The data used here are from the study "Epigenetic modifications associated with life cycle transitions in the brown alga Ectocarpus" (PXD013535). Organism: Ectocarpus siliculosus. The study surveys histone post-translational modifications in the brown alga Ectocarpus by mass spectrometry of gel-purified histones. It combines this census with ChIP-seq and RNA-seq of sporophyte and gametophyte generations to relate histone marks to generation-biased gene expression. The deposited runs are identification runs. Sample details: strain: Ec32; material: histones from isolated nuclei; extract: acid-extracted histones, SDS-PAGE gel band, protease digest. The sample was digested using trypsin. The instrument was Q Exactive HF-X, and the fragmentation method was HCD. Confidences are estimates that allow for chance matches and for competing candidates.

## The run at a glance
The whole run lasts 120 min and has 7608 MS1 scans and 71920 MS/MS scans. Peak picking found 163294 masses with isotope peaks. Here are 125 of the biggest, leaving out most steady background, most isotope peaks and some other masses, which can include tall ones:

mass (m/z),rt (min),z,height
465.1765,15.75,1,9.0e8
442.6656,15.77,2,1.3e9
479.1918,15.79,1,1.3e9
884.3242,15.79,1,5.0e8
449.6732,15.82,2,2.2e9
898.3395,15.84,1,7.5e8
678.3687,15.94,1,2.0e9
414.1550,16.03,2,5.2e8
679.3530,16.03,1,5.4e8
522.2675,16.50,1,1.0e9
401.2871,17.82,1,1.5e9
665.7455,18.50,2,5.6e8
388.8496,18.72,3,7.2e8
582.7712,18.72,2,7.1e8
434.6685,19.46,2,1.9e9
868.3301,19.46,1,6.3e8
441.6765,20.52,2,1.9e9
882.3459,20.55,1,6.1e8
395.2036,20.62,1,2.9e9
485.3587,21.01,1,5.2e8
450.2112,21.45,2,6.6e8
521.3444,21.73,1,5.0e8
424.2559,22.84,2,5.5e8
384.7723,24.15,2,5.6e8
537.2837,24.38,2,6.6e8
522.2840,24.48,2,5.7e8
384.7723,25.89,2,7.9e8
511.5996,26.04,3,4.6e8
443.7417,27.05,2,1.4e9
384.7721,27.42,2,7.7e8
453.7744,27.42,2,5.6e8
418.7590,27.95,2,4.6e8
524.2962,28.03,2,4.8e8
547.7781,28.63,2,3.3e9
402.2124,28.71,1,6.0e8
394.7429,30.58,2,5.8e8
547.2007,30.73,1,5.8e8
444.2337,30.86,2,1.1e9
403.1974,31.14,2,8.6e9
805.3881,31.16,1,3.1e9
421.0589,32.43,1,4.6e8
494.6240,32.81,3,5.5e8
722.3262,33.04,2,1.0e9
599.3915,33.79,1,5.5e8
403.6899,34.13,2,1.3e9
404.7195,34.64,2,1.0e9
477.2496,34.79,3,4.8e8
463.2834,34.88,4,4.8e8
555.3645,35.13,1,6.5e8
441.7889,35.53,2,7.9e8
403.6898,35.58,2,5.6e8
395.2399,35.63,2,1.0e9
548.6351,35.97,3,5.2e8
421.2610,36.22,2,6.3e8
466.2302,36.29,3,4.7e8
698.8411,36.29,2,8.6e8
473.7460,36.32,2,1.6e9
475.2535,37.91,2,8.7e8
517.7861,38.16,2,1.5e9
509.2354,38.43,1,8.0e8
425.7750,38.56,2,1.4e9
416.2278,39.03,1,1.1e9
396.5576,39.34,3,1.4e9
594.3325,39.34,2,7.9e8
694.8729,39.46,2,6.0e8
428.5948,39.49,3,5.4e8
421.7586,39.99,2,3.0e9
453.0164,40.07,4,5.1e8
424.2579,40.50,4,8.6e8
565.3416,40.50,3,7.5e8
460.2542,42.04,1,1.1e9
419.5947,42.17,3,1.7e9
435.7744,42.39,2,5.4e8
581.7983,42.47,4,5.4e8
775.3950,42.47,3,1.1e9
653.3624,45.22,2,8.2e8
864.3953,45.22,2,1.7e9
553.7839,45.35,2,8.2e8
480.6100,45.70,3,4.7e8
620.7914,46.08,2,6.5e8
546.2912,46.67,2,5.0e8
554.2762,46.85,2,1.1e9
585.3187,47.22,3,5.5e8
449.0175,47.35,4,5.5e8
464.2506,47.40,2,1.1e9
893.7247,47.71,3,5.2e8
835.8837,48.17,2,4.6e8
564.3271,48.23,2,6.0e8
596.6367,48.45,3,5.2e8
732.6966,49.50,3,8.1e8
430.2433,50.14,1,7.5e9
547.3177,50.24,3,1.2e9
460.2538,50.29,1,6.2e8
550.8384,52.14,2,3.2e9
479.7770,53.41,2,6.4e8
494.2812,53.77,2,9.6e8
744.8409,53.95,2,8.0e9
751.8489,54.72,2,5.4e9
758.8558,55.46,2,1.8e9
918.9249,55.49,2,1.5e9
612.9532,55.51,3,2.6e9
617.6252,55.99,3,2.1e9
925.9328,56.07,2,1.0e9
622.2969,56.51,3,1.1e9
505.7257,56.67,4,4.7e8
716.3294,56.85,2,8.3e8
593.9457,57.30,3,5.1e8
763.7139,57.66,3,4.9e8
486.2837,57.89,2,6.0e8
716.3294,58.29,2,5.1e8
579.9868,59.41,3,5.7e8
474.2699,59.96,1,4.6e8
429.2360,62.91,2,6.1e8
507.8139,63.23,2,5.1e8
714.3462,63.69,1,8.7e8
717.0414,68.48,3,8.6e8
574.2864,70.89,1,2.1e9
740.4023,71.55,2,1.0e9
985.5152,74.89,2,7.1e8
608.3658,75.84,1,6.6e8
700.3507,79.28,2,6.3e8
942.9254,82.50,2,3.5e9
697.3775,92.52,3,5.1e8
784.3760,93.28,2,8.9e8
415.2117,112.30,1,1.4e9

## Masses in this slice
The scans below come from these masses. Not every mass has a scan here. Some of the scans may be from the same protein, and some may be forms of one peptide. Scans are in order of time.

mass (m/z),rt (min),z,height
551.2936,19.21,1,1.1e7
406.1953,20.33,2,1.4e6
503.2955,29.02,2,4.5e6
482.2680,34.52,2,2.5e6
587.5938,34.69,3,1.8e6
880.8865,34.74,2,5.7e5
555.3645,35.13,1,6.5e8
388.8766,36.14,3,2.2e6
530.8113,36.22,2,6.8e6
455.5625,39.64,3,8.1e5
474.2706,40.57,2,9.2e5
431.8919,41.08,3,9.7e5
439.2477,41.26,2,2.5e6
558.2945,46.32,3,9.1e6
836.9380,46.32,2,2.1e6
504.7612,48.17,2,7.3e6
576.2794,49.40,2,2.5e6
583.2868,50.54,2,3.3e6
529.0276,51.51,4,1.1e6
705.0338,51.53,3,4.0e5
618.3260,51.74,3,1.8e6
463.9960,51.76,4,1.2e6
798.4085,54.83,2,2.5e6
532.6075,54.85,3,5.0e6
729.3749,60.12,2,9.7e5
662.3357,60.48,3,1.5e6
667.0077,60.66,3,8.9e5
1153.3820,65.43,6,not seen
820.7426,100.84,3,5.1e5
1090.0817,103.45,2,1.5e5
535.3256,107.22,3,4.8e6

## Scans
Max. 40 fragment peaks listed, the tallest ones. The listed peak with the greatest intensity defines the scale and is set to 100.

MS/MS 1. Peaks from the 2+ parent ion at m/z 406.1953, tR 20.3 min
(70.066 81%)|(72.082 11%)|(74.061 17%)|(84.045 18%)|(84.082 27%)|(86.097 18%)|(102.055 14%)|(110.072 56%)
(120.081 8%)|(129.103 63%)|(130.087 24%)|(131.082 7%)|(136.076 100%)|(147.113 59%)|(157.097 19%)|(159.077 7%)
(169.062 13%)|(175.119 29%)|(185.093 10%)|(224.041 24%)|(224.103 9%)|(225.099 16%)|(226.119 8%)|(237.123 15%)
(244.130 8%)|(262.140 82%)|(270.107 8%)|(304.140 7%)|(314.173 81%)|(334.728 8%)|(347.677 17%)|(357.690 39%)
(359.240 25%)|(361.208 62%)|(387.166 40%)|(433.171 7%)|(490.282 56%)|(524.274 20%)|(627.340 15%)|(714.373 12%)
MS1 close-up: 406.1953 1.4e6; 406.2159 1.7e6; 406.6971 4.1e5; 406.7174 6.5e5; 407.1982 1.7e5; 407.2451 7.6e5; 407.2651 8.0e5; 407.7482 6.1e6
Match: EGTYVDK
Estimated confidence: secure, 99%
From: Small ribosomal subunit protein uS17 (Esi_0002_0268, D7FQB6)
What each peak is:
72.082  imm. V
74.061  imm. T
84.045  imm. E-H2O
84.082  imm. K-NH3
102.055  a1
129.103  y1-H2O
130.087  y1-NH3
136.076  imm. Y
147.113  y1
159.077  a2
169.062  b2-H2O
244.130  y2-H2O
262.140  y2
270.107  b3-H2O
361.208  y3
433.171  b4-H2O
524.274  y4

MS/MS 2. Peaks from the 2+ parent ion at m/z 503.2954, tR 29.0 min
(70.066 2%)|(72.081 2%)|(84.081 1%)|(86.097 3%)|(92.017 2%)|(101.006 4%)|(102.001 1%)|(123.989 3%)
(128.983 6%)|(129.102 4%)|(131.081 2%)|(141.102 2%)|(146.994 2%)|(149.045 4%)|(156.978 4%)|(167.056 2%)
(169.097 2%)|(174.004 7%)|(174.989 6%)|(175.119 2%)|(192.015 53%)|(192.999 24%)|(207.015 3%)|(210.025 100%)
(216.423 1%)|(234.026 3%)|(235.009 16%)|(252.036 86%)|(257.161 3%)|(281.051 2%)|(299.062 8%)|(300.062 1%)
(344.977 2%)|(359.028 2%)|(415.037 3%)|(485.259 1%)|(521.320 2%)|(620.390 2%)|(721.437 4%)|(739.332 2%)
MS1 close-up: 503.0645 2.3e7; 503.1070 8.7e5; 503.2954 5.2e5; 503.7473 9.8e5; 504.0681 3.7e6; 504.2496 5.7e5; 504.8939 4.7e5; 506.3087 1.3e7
Match: AGGVTVAFRK
Estimated confidence: probable, 90%
From: Uncharacterized protein (Esi_0044_0133, D8LNG7)
What each peak is:
72.081  imm. V
84.081  imm. K-NH3
129.102  y1-H2O
521.320  y4
620.390  y5
721.437  y6

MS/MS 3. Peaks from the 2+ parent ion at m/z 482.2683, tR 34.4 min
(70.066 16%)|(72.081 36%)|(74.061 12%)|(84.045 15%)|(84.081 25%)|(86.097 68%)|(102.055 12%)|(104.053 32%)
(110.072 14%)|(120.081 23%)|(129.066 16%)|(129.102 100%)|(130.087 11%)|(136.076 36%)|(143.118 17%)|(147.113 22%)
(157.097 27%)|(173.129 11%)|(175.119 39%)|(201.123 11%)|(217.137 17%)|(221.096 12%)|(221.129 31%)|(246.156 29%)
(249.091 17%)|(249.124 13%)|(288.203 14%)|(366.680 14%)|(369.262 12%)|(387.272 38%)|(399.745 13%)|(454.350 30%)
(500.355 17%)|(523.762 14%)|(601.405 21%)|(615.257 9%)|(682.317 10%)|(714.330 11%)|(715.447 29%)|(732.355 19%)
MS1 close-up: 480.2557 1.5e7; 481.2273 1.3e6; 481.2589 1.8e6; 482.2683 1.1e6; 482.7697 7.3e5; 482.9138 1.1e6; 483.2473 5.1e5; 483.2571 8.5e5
Match: M[+15.9949]TNTIVIR
Estimated confidence: secure, 99%
From: Small ribosomal subunit protein uS17 (Esi_0002_0268, D7FQB6)
What each peak is:
72.081  imm. V
74.061  imm. T
86.097  imm. L/I
104.053  imm. M
175.119  y1
221.096  a2
249.091  b2
288.203  y2
369.262  y3-H2O
387.272  y3
399.745  y7-H2O++
500.355  y4
601.405  y5
715.447  y6

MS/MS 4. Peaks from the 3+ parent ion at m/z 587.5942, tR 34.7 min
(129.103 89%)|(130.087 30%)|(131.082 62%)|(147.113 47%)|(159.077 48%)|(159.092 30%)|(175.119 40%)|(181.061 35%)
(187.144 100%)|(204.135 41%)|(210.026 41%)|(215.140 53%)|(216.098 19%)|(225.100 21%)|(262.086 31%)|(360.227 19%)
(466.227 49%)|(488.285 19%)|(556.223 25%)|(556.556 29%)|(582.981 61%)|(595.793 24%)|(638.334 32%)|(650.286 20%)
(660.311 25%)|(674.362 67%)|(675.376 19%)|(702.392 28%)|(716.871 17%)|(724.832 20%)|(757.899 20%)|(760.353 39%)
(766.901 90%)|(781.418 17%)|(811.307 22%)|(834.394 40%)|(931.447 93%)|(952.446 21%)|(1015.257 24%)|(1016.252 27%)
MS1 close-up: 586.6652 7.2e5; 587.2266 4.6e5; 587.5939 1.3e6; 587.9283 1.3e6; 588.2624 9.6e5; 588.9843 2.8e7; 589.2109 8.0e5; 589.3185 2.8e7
Match: NM[+15.9949]TVHC[+57.0215]APC[+57.0215]WQNVK
Estimated confidence: secure, 99%
From: Small ribosomal subunit protein uS17 (Esi_0002_0268, D7FQB6)
What each peak is:
129.103  y1-H2O
130.087  y1-NH3
147.113  y1
159.092  imm. W
262.086  b2
360.227  y3
466.227  y7++
488.285  y4
650.286  y10++
674.362  y5
834.394  y6
931.447  y7

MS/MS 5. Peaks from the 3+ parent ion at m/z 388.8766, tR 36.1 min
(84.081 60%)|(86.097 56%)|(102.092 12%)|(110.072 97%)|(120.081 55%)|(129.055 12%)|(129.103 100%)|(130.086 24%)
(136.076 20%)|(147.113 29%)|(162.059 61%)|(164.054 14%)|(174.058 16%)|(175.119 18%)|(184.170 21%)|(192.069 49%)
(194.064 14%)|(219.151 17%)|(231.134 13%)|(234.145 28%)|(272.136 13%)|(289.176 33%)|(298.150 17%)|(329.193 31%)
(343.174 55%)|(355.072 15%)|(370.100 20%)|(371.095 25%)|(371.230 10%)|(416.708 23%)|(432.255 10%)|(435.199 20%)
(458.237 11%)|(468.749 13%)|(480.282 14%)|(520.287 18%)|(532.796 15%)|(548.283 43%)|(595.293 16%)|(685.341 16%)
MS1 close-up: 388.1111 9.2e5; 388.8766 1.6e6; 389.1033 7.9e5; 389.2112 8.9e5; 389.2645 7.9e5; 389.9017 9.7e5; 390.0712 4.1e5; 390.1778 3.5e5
Match: RDYLHFVSK
Estimated confidence: secure, 99%
From: Small ribosomal subunit protein uS17 (Esi_0002_0268, D7FQB6)
What each peak is:
84.081  imm. K-NH3
86.097  imm. L/I
110.072  imm. H
120.081  imm. F
129.103  y1-H2O
130.086  y1-NH3
136.076  imm. Y
147.113  y1
234.145  y2
272.136  b2
343.174  b5++
416.708  b6++
435.199  b3
480.282  y4
520.287  a4
548.283  b4
685.341  b5

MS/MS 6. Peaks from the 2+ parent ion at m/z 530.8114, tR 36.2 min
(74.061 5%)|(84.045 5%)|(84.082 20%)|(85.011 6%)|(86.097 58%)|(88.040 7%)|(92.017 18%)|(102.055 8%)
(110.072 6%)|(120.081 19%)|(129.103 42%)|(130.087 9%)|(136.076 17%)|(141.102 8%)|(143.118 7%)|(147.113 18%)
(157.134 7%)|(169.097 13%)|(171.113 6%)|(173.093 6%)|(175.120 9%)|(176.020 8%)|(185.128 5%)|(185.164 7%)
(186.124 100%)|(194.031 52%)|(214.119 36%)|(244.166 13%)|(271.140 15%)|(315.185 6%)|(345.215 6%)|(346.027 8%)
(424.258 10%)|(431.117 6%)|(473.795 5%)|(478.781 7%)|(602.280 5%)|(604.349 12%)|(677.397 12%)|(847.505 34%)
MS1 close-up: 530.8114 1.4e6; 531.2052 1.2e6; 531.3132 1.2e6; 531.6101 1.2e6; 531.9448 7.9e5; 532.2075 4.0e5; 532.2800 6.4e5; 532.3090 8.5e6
Match: NVGLGFKTPK
Estimated confidence: secure, 99%
From: Small ribosomal subunit protein uS17 (Esi_0002_0268, D7FQB6)
What each peak is:
74.061  imm. T
84.082  imm. K-NH3
86.097  imm. L/I
120.081  imm. F
129.103  y1-H2O
130.087  y1-NH3
143.118  internal GL-CO
147.113  y1
171.113  internal GL
186.124  a2
214.119  b2
244.166  y2
271.140  b3
345.215  y3
424.258  y8++
473.795  y9++
677.397  y6
847.505  y8

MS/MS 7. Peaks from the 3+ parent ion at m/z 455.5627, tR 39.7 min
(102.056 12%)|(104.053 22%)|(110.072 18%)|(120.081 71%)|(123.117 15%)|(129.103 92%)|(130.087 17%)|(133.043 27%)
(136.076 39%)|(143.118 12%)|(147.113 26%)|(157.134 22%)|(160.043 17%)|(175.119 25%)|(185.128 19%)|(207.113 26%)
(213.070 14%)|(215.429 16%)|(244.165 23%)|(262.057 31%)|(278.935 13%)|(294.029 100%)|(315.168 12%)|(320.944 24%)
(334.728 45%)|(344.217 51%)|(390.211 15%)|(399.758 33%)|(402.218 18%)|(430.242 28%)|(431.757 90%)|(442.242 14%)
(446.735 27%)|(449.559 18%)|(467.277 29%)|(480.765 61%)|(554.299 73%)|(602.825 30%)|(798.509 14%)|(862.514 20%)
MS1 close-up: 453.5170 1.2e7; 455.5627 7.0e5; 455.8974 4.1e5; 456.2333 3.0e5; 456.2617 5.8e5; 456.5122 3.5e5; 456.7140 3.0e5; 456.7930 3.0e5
Match: C[+57.0215]PFTGDVSIRGR
Estimated confidence: secure, 98%
From: Small ribosomal subunit protein uS17 (Esi_0002_0268, D7FQB6)
What each peak is:
120.081  imm. F
133.043  a1
175.119  y1
344.217  y6++
402.218  y11+++
430.242  y8++
449.559  precursor-H2O+++
480.765  y9++
554.299  y10++
602.825  y11++

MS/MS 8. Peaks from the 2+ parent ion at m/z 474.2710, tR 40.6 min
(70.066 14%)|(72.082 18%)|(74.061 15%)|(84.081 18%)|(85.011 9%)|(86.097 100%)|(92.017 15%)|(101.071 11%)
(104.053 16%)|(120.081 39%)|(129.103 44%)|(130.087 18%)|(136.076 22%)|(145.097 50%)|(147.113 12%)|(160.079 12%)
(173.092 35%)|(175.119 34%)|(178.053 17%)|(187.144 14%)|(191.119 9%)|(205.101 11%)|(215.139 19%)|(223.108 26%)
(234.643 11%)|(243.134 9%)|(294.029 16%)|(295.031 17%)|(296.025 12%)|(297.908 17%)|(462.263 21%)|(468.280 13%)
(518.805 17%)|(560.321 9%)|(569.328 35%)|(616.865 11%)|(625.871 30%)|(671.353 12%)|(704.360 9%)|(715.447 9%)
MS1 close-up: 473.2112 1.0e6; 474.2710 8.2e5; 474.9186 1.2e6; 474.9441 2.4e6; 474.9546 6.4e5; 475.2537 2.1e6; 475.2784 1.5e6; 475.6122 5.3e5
Match: MTNTIVIR
Estimated confidence: probable, 90%
From: Small ribosomal subunit protein uS17 (Esi_0002_0268, D7FQB6)
What each peak is:
72.082  imm. V
74.061  imm. T
86.097  imm. L/I
104.053  imm. M
175.119  y1
205.101  a2
715.447  y6

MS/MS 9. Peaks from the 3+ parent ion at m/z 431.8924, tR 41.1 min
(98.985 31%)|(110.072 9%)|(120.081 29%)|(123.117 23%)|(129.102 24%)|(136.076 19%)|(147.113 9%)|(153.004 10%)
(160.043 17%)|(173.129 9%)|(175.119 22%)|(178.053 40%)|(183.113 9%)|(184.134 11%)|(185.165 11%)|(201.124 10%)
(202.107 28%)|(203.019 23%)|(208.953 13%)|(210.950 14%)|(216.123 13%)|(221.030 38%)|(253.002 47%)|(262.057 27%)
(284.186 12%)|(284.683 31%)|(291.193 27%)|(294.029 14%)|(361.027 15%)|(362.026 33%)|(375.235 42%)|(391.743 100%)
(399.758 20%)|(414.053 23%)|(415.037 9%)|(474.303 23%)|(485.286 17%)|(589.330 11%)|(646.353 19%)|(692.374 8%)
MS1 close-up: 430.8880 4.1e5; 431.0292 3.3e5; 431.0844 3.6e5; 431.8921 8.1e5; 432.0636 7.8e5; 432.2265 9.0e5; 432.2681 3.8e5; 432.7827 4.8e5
Match: K[+14.0157]C[+57.0215]PFTGDVSIR
Estimated confidence: secure, 99%
From: Small ribosomal subunit protein uS17 (Esi_0002_0268, D7FQB6)
What each peak is:
120.081  imm. F
175.119  y1
375.235  y3
474.303  y4
589.330  y5
646.353  y6

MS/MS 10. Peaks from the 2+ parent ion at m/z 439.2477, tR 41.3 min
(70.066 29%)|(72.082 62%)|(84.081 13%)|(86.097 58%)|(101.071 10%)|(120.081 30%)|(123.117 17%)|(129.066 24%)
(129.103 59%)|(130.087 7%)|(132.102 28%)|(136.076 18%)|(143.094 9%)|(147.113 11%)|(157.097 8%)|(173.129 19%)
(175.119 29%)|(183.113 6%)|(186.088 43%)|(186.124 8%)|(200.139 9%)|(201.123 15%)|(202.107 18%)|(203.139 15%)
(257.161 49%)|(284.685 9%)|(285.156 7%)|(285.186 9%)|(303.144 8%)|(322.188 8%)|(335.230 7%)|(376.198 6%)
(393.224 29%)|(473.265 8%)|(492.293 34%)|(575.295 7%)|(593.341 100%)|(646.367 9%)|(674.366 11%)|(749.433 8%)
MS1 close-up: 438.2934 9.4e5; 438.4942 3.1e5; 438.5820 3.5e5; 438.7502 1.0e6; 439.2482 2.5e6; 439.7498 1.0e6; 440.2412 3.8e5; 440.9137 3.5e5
Compared with scan 2, the neutral mass is about 128.10 Da lighter. Shifted by that mass: scan 2's y4 to 393.224 (y3 here), y5 to 492.293 (y4 here), y6 to 593.341 (y5 here).
Match: AGGVTVAFR
Estimated confidence: secure, 99%
From: Uncharacterized protein (Esi_0044_0133, D8LNG7)
What each peak is:
72.082  imm. V
101.071  a2
120.081  imm. F
129.066  b2
129.103  internal GV-CO
157.097  internal GV
173.129  internal VT-CO
175.119  y1
183.113  internal VT-H2O
186.088  b3
201.123  internal VT
257.161  a4
285.156  b4
322.188  y2
376.198  y3-NH3
393.224  y3
492.293  y4
593.341  y5
749.433  y7

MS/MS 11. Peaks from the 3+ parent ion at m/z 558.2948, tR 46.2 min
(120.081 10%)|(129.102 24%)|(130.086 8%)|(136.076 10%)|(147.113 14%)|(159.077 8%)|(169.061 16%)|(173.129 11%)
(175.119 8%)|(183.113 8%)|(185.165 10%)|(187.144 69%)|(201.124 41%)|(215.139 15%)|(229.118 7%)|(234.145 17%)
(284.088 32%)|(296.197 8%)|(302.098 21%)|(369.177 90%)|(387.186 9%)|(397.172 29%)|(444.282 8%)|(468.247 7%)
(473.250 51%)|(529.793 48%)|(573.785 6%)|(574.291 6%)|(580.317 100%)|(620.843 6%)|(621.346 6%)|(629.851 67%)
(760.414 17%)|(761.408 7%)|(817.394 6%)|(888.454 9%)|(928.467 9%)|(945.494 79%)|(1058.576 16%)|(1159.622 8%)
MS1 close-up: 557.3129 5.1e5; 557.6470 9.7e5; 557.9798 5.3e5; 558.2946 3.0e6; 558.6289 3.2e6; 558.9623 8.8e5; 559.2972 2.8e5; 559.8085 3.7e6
Match: EGDIVTIGQC[+57.0215]RPLSK
Estimated confidence: secure, 99%
From: Small ribosomal subunit protein uS17 (Esi_0002_0268, D7FQB6)
What each peak is:
129.102  y1-H2O
130.086  y1-NH3
147.113  y1
159.077  a2
169.061  b2-H2O
173.129  internal VT-CO
183.113  internal VT-H2O
187.144  internal TI-CO
201.124  internal VT
215.139  internal TI
229.118  internal DI
234.145  y2
284.088  b3-H2O
302.098  b3
397.172  b4-H2O
444.282  y4
473.250  y8++
529.793  y9++
580.317  y10++
620.843  y11-H2O++
621.346  y11-H2O++ isotope
629.851  y11++
760.414  y6
928.467  y8-NH3
945.494  y8
1058.576  y9
1159.622  y10

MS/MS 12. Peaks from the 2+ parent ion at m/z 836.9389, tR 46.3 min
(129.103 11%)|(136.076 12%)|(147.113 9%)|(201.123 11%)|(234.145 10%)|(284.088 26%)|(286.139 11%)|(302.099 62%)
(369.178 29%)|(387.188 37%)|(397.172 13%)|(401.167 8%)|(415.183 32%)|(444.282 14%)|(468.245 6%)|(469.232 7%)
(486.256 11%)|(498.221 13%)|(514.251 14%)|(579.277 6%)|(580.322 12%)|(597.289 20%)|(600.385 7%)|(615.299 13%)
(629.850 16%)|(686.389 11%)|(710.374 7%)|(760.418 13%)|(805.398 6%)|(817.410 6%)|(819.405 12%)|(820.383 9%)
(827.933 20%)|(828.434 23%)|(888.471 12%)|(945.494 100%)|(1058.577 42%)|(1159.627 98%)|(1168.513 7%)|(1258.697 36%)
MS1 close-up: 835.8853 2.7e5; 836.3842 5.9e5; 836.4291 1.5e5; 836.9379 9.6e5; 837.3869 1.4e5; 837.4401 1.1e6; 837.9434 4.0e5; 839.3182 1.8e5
Same neutral mass as scan 11, in a different charge state and at about the same time. The peaks in common include that scan's y2, y4, y6, y8, y9, y10, y10++ and y11++.
Match: EGDIVTIGQC[+57.0215]RPLSK
Estimated confidence: secure, 99%
From: Small ribosomal subunit protein uS17 (Esi_0002_0268, D7FQB6)
What each peak is:
129.103  y1-H2O
147.113  y1
201.123  internal VT
234.145  y2
284.088  b3-H2O
286.139  internal GDI
302.099  b3
387.188  a4
397.172  b4-H2O
415.183  b4
444.282  y4
486.256  a5
514.251  b5
580.322  y10++
597.289  b6-H2O
600.385  y5
615.299  b6
629.850  y11++
686.389  y12++
710.374  b7-H2O
760.418  y6
827.933  precursor-H2O++
828.434  precursor-H2O++ isotope
888.471  y7
945.494  y8
1058.577  y9
1159.627  y10
1258.697  y11

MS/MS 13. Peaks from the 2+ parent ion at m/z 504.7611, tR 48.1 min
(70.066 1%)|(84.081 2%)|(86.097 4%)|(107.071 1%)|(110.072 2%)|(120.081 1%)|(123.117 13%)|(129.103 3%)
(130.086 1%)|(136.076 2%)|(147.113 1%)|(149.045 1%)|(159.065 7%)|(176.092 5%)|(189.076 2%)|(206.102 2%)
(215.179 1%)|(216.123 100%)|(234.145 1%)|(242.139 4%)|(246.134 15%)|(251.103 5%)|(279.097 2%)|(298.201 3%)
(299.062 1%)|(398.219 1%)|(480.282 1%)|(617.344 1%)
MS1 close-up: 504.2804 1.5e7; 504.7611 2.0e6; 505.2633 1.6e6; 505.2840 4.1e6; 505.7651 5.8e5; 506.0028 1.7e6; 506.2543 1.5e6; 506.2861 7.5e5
Relative to scan 5, this peptide measures about 156.10 Da lighter. Recurring here: that scan's y1, y2 and y4. Moved by the same mass: scan 5's b3 to 279.097 (b2 here).
Match: DYLHFVSK
Estimated confidence: probable, 90%
From: Small ribosomal subunit protein uS17 (Esi_0002_0268, D7FQB6)
What each peak is:
84.081  imm. K-NH3
86.097  imm. L/I
110.072  imm. H
120.081  imm. F
129.103  y1-H2O
130.086  y1-NH3
136.076  imm. Y
147.113  y1
234.145  y2
251.103  a2
279.097  b2
480.282  y4
617.344  y5

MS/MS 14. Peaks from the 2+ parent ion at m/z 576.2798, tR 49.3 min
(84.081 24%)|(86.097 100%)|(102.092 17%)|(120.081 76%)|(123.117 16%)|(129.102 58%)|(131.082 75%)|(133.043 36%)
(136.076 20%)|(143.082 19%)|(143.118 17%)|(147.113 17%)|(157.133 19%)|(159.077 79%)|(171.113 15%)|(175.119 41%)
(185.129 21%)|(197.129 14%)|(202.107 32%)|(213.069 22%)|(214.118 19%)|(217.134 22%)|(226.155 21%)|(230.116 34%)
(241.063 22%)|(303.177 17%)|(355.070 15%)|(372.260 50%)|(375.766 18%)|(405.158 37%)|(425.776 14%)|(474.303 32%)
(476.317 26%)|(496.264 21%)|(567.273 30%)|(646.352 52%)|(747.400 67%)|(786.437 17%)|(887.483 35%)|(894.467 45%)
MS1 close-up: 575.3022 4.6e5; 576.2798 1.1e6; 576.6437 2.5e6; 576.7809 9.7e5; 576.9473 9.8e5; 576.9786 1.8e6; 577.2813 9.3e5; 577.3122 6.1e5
Relative to scan 9, this peptide measures about 142.11 Da lighter. The peaks in common include that scan's y1, y4 and y6.
Match: C[+57.0215]PFTGDVSIR
Estimated confidence: secure, 99%
From: Small ribosomal subunit protein uS17 (Esi_0002_0268, D7FQB6)
What each peak is:
86.097  imm. L/I
120.081  imm. F
131.082  internal TG-CO
133.043  a1
159.077  internal TG
175.119  y1
405.158  b3
474.303  y4
496.264  y9++
567.273  precursor-H2O++
646.352  y6
747.400  y7
894.467  y8

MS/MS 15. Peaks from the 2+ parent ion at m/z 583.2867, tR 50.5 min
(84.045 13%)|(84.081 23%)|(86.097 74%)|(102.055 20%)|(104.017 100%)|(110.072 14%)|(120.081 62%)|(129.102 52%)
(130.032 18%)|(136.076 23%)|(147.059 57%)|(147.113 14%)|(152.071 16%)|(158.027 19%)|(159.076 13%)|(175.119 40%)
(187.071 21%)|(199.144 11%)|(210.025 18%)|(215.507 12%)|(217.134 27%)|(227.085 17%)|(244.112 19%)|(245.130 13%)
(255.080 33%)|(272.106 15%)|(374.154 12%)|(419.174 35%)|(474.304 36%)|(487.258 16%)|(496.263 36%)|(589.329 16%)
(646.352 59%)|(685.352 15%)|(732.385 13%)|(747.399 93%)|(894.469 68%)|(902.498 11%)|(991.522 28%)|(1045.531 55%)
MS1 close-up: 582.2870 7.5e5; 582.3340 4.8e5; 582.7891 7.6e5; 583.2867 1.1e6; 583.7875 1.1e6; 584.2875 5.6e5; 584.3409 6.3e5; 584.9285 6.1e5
Compared with scan 14, this peptide measures about 14.01 Da heavier. Shared peaks include scan 14's y1, y4, y6, y7, y8 and y9++. Moved by the same mass: that scan's b3 to 419.174.
Match: C[+71.0371]PFTGDVSIR
Estimated confidence: probable, 90%
From: Small ribosomal subunit protein uS17 (Esi_0002_0268, D7FQB6)
What each peak is:
86.097  imm. L/I
120.081  imm. F
147.059  a1
159.076  internal TG
175.119  y1
217.134  internal PF-CO
244.112  a2
245.130  internal PF
272.106  b2
419.174  b3
474.304  y4
487.258  y9-H2O++
496.263  y9++
589.329  y5
646.352  y6
747.399  y7
894.469  y8
991.522  y9

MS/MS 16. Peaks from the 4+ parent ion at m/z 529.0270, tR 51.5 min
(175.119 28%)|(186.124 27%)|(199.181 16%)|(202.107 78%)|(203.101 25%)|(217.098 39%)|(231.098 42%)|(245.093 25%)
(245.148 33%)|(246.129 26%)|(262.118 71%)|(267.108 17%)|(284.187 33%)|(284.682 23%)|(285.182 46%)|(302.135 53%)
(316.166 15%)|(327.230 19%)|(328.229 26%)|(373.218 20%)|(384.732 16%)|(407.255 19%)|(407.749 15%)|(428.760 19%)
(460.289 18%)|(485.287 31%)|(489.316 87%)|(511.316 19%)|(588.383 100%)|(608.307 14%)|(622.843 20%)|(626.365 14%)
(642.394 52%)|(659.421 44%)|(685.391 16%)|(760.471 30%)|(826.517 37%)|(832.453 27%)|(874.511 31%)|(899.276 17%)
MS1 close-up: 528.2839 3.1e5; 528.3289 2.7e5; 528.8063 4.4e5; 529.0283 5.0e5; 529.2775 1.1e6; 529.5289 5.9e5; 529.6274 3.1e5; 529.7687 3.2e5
Match: FNVLEHEPC[+57.0215]INTAVSVRK
Estimated confidence: probable, 90%
From: Small ribosomal subunit protein uS17 (Esi_0002_0268, D7FQB6)
What each peak is:
245.093  b2-NH3
262.118  b2
489.316  y4
588.383  y5
622.843  y11++
642.394  y6-NH3
659.421  y6
760.471  y7
874.511  y8

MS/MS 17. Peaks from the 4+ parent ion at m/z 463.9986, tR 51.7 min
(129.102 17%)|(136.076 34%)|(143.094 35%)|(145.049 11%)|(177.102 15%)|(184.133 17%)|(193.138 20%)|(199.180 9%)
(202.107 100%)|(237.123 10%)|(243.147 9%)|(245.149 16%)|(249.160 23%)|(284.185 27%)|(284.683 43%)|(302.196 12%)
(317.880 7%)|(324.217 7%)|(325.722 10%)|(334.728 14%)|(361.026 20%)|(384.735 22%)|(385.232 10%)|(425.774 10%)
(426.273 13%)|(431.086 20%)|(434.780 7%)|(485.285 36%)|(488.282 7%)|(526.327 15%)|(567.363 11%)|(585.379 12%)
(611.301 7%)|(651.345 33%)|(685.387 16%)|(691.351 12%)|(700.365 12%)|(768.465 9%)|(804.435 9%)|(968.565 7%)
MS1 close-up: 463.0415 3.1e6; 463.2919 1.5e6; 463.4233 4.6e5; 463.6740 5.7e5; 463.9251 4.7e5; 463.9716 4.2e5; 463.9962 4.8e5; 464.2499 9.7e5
Match: AGKVEAEVTYLSDKWR via the M+1 peak
Estimated confidence: outside chance, 35%
From: Uncharacterized protein (Esi_0044_0133, D8LNG7), if the peptide is right
What each peak is:
136.076  imm. Y
245.149  y3++
691.351  y5
804.435  y6

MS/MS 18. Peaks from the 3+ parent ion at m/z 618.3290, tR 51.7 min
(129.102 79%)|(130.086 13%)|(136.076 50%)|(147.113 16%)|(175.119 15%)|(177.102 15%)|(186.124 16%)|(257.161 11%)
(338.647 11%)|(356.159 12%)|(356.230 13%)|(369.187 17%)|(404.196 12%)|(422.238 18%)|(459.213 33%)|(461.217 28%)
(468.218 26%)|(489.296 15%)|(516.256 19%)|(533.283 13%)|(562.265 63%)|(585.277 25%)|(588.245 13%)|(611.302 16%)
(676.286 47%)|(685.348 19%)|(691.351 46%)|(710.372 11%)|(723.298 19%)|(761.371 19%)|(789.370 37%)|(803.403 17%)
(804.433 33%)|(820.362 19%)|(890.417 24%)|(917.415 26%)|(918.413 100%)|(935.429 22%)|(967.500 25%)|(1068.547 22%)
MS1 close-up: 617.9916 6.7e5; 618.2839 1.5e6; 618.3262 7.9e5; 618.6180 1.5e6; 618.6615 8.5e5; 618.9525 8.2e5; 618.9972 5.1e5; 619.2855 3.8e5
Match: AGKVEAEVTYLSDKWR via the M+1 peak
Estimated confidence: secure, 99%
From: Uncharacterized protein (Esi_0044_0133, D8LNG7)
What each peak is:
136.076  imm. Y
175.119  y1
257.161  b3
356.230  b4
489.296  y3
516.256  b10-NH3++
685.348  b7
691.351  y5
804.433  y6
967.500  y7
1068.547  y8

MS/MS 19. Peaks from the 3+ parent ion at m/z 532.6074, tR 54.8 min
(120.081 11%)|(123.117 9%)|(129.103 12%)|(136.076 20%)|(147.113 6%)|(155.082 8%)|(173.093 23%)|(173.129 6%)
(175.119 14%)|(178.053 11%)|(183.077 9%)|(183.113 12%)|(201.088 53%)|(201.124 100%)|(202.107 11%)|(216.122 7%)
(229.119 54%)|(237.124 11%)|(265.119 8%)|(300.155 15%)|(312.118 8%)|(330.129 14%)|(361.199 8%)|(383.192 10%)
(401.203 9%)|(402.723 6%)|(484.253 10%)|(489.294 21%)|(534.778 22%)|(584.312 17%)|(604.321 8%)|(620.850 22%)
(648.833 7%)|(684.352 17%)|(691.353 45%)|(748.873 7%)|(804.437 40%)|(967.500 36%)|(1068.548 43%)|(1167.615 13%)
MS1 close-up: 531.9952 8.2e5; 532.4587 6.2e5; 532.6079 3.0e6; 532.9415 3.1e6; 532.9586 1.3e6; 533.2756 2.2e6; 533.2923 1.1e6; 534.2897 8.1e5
Match: VEAEVTYLSDKWR
Estimated confidence: secure, 99%
From: Uncharacterized protein (Esi_0044_0133, D8LNG7)
What each peak is:
136.076  imm. Y
173.093  internal EA-CO
175.119  y1
183.077  internal EA-H2O
201.088  internal EA
201.124  a2
229.119  b2
237.124  internal TY-CO
265.119  internal TY
300.155  b3
312.118  internal EAE-H2O
330.129  internal EAE
361.199  y2
401.203  internal AEVT
402.723  y6++
484.253  y7++
489.294  y3
534.778  y8++
584.312  y9++
604.321  y4
648.833  y10++
684.352  y11++
691.353  y5
748.873  y12++
804.437  y6
967.500  y7
1068.548  y8
1167.615  y9

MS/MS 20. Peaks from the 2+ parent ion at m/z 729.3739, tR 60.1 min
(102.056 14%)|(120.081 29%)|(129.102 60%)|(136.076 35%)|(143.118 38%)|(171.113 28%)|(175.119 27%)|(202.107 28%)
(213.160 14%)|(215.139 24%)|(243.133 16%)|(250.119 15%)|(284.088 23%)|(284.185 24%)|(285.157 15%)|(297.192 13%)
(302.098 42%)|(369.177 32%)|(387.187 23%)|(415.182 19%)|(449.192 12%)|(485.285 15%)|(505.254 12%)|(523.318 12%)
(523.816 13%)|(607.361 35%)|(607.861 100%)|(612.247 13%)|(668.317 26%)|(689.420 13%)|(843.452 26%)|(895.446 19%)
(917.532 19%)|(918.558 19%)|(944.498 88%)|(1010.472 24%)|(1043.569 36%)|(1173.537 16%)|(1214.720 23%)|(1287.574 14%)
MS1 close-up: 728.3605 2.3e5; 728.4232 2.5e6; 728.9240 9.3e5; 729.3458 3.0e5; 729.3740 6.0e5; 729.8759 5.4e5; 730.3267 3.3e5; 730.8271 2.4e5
Compared with scan 11, the neutral mass is about 215.13 Da lighter. The peaks in common include scan 11's b3. Shifted by that mass: scan 11's y9 to 843.452 (y7 here), y10 to 944.498 (y8 here).
Match: EGDIVTIGQC[+57.0215]RPL
Estimated confidence: probable, 85%
From: Small ribosomal subunit protein uS17 (Esi_0002_0268, D7FQB6)
What each peak is:
102.056  a1
284.088  b3-H2O
302.098  b3
387.187  a4
415.182  b4
843.452  y7
895.446  b9-H2O
944.498  y8
1043.569  y9

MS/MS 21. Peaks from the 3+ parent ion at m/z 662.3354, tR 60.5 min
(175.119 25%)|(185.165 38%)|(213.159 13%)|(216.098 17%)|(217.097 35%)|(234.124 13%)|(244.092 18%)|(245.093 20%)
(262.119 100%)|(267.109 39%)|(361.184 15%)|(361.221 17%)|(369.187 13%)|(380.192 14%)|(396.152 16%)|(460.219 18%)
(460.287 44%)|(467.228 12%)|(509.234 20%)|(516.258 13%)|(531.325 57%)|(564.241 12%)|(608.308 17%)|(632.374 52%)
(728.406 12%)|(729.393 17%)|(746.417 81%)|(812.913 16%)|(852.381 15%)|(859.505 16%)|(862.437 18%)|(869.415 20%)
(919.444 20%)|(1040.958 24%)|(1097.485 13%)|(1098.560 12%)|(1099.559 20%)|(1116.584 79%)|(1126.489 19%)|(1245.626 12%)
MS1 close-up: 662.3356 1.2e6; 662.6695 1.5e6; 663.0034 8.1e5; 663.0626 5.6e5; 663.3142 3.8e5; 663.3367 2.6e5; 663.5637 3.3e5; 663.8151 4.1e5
Against scan 16, the neutral mass is about 128.09 Da lighter. The peaks in common include that scan's b2. Shifted by that mass: that scan's y4 to 361.221 (y3 here), y5 to 460.287 (y4 here), y6 to 531.325 (y5 here), y7 to 632.374 (y6 here), y8 to 746.417 (y7 here).
Match: FNVLEHEPC[+57.0215]INTAVSVR
Estimated confidence: secure, 99%
From: Small ribosomal subunit protein uS17 (Esi_0002_0268, D7FQB6)
What each peak is:
175.119  y1
185.165  internal VL-CO
213.159  internal VL
216.098  internal NT
234.124  a2
245.093  b2-NH3
262.119  b2
267.109  internal EH
361.184  b3
361.221  y3
380.192  internal LEH
396.152  internal EHE
460.287  y4
509.234  internal LEHE
531.325  y5
632.374  y6
728.406  y7-H2O
729.393  y7-NH3
746.417  y7
812.913  y14++
852.381  b7-NH3
859.505  y8
862.437  y15++
869.415  b7
1099.559  y10-NH3
1116.584  y10
1126.489  b9
1245.626  y11

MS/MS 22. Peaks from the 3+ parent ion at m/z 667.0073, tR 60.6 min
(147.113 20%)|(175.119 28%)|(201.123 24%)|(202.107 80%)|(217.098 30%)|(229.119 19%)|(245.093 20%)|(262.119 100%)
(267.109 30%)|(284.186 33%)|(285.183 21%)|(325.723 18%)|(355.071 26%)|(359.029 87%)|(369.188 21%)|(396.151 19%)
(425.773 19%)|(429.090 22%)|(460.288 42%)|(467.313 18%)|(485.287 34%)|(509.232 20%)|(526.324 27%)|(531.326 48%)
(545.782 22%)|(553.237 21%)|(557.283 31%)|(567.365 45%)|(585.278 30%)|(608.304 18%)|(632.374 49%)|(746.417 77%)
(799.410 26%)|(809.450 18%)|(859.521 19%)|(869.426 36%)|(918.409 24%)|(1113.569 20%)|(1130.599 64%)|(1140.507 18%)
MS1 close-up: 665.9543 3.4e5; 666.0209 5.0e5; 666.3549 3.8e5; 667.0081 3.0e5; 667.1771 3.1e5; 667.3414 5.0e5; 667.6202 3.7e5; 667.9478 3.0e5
Match: FNVLEHE[+14.0157]PC[+57.0215]INTAVSVR
Estimated confidence: outside chance, 20%
Lower-ranked matches: FNVLE[+14.0157]HEPC[+57.0215]INTAVSVR [outside chance, 20%]
The fragments leave the site open.
From: Small ribosomal subunit protein uS17 (Esi_0002_0268, D7FQB6), if the peptide is right
What each peak is, taking the likeliest candidate:
175.119  y1
245.093  b2-NH3
262.119  b2
460.288  y4
531.326  y5
632.374  y6
746.417  y7
1140.507  b9

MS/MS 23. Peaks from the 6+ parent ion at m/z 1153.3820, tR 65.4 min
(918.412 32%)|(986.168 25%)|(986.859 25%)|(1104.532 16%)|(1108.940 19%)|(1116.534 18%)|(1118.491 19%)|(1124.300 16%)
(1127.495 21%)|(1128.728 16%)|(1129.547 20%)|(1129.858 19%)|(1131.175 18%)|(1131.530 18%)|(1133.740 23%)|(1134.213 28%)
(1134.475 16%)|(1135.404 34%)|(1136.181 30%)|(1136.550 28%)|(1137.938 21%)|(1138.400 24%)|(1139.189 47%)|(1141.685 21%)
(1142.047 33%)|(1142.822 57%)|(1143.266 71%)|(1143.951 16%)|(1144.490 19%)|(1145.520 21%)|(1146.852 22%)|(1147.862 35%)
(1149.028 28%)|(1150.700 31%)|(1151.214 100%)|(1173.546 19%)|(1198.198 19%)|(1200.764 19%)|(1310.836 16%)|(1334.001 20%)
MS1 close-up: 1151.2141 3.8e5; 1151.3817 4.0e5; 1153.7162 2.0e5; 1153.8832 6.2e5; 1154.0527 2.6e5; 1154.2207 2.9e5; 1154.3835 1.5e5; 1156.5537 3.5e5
Match: no reliable match

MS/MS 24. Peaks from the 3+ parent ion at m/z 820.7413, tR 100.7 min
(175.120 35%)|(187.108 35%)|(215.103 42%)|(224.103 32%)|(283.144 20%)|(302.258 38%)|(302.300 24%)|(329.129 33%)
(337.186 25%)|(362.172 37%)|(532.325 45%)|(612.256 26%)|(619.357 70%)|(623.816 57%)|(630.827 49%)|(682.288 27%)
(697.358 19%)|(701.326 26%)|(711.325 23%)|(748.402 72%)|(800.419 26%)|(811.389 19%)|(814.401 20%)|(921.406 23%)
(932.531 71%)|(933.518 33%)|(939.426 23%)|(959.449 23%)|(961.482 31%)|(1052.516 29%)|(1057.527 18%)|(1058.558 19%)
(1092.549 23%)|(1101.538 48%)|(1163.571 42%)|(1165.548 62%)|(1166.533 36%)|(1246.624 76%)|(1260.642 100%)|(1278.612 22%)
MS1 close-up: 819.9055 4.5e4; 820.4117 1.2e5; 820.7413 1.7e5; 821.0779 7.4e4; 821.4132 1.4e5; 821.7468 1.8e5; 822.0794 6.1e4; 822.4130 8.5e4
Match: unidentified

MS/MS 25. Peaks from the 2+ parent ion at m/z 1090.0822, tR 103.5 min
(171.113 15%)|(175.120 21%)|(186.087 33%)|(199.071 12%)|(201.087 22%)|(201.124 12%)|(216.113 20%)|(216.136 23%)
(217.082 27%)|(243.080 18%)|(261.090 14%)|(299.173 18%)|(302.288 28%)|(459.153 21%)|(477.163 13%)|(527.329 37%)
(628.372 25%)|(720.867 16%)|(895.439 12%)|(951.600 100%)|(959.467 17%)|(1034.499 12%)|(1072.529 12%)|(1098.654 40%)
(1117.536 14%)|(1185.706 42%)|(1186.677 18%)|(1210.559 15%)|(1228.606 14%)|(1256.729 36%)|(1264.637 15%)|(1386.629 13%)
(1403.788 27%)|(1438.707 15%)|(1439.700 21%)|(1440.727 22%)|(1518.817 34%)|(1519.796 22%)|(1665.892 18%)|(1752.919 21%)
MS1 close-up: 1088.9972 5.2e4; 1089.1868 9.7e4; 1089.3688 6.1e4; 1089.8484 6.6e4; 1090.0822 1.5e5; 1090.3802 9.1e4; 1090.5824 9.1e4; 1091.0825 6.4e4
Match: ANLQSFDFASFPILTPAALR
Estimated confidence: secure, 99%
From: RME1L2, RME1-like GTPase/ATPase without a C-terminal EH domain (RME1L2, D7G5K7)
What each peak is:
175.120  y1
186.087  b2
299.173  b3
527.329  y5
628.372  y6
951.600  y9
1098.654  y10
1185.706  y11
1210.559  b11-H2O
1256.729  y12
1403.788  y13
1438.707  b13
1439.700  b13 isotope
1518.817  y14
1665.892  y15
1752.919  y16

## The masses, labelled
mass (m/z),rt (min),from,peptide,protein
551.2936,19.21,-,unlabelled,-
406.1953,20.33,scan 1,EGTYVDK,Small ribosomal subunit protein uS17 (D7FQB6)
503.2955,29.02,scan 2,AGGVTVAFRK,Uncharacterized protein (D8LNG7)
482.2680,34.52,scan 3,M[+15.9949]TNTIVIR,Small ribosomal subunit protein uS17 (D7FQB6)
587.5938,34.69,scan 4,NM[+15.9949]TVHC[+57.0215]APC[+57.0215]WQNVK,Small ribosomal subunit protein uS17 (D7FQB6)
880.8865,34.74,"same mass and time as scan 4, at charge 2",NM[+15.9949]TVHC[+57.0215]APC[+57.0215]WQNVK,Small ribosomal subunit protein uS17 (D7FQB6)
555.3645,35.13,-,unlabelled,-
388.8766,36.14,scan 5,RDYLHFVSK,Small ribosomal subunit protein uS17 (D7FQB6)
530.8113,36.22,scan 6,NVGLGFKTPK,Small ribosomal subunit protein uS17 (D7FQB6)
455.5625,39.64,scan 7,C[+57.0215]PFTGDVSIRGR,Small ribosomal subunit protein uS17 (D7FQB6)
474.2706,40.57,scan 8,MTNTIVIR,Small ribosomal subunit protein uS17 (D7FQB6)
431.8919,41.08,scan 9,K[+14.0157]C[+57.0215]PFTGDVSIR,Small ribosomal subunit protein uS17 (D7FQB6)
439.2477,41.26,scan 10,AGGVTVAFR,Uncharacterized protein (D8LNG7)
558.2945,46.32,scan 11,EGDIVTIGQC[+57.0215]RPLSK,Small ribosomal subunit protein uS17 (D7FQB6)
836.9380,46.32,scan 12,EGDIVTIGQC[+57.0215]RPLSK,Small ribosomal subunit protein uS17 (D7FQB6)
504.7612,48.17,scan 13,DYLHFVSK,Small ribosomal subunit protein uS17 (D7FQB6)
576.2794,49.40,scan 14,C[+57.0215]PFTGDVSIR,Small ribosomal subunit protein uS17 (D7FQB6)
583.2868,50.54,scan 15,C[+71.0371]PFTGDVSIR,Small ribosomal subunit protein uS17 (D7FQB6)
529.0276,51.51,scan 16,FNVLEHEPC[+57.0215]INTAVSVRK,Small ribosomal subunit protein uS17 (D7FQB6)
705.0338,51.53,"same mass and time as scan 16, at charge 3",FNVLEHEPC[+57.0215]INTAVSVRK,Small ribosomal subunit protein uS17 (D7FQB6)
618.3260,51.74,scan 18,AGKVEAEVTYLSDKWR via the M+1 peak,Uncharacterized protein (D8LNG7)
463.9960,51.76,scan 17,AGKVEAEVTYLSDKWR via the M+1 peak (only a guess),"Uncharacterized protein (D8LNG7), if the peptide is right"
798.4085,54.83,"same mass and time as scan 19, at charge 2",VEAEVTYLSDKWR,Uncharacterized protein (D8LNG7)
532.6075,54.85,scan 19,VEAEVTYLSDKWR,Uncharacterized protein (D8LNG7)
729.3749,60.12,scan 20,EGDIVTIGQC[+57.0215]RPL,Small ribosomal subunit protein uS17 (D7FQB6)
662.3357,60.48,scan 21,FNVLEHEPC[+57.0215]INTAVSVR,Small ribosomal subunit protein uS17 (D7FQB6)
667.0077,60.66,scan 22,FNVLEHE[+14.0157]PC[+57.0215]INTAVSVR (only a guess),"Small ribosomal subunit protein uS17 (D7FQB6), if the peptide is right"
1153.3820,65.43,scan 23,unlabelled,-
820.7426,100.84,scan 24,unlabelled,-
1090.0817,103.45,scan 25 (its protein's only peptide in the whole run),ANLQSFDFASFPILTPAALR,RME1L2 (rests on one peptide)
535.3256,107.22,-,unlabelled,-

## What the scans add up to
- Scans 1, 3, 4, 5, 6, 7, 8, 9, 11, 12, 13, 14, 15, 16, 20 and 21: 13 peptides of Small ribosomal subunit protein uS17 (Esi_0002_0268, D7FQB6). These scans cover residues 67-76, 80-99, 111-127, 137-165 and 169-186 of its 191 residues. Scan 22 may belong here too.
- Scans 2, 10, 18 and 19: 4 peptides of Uncharacterized protein (Esi_0044_0133, D8LNG7). These scans cover residues 18-33 and 37-46 of its 51 residues. Scan 17 may belong here too.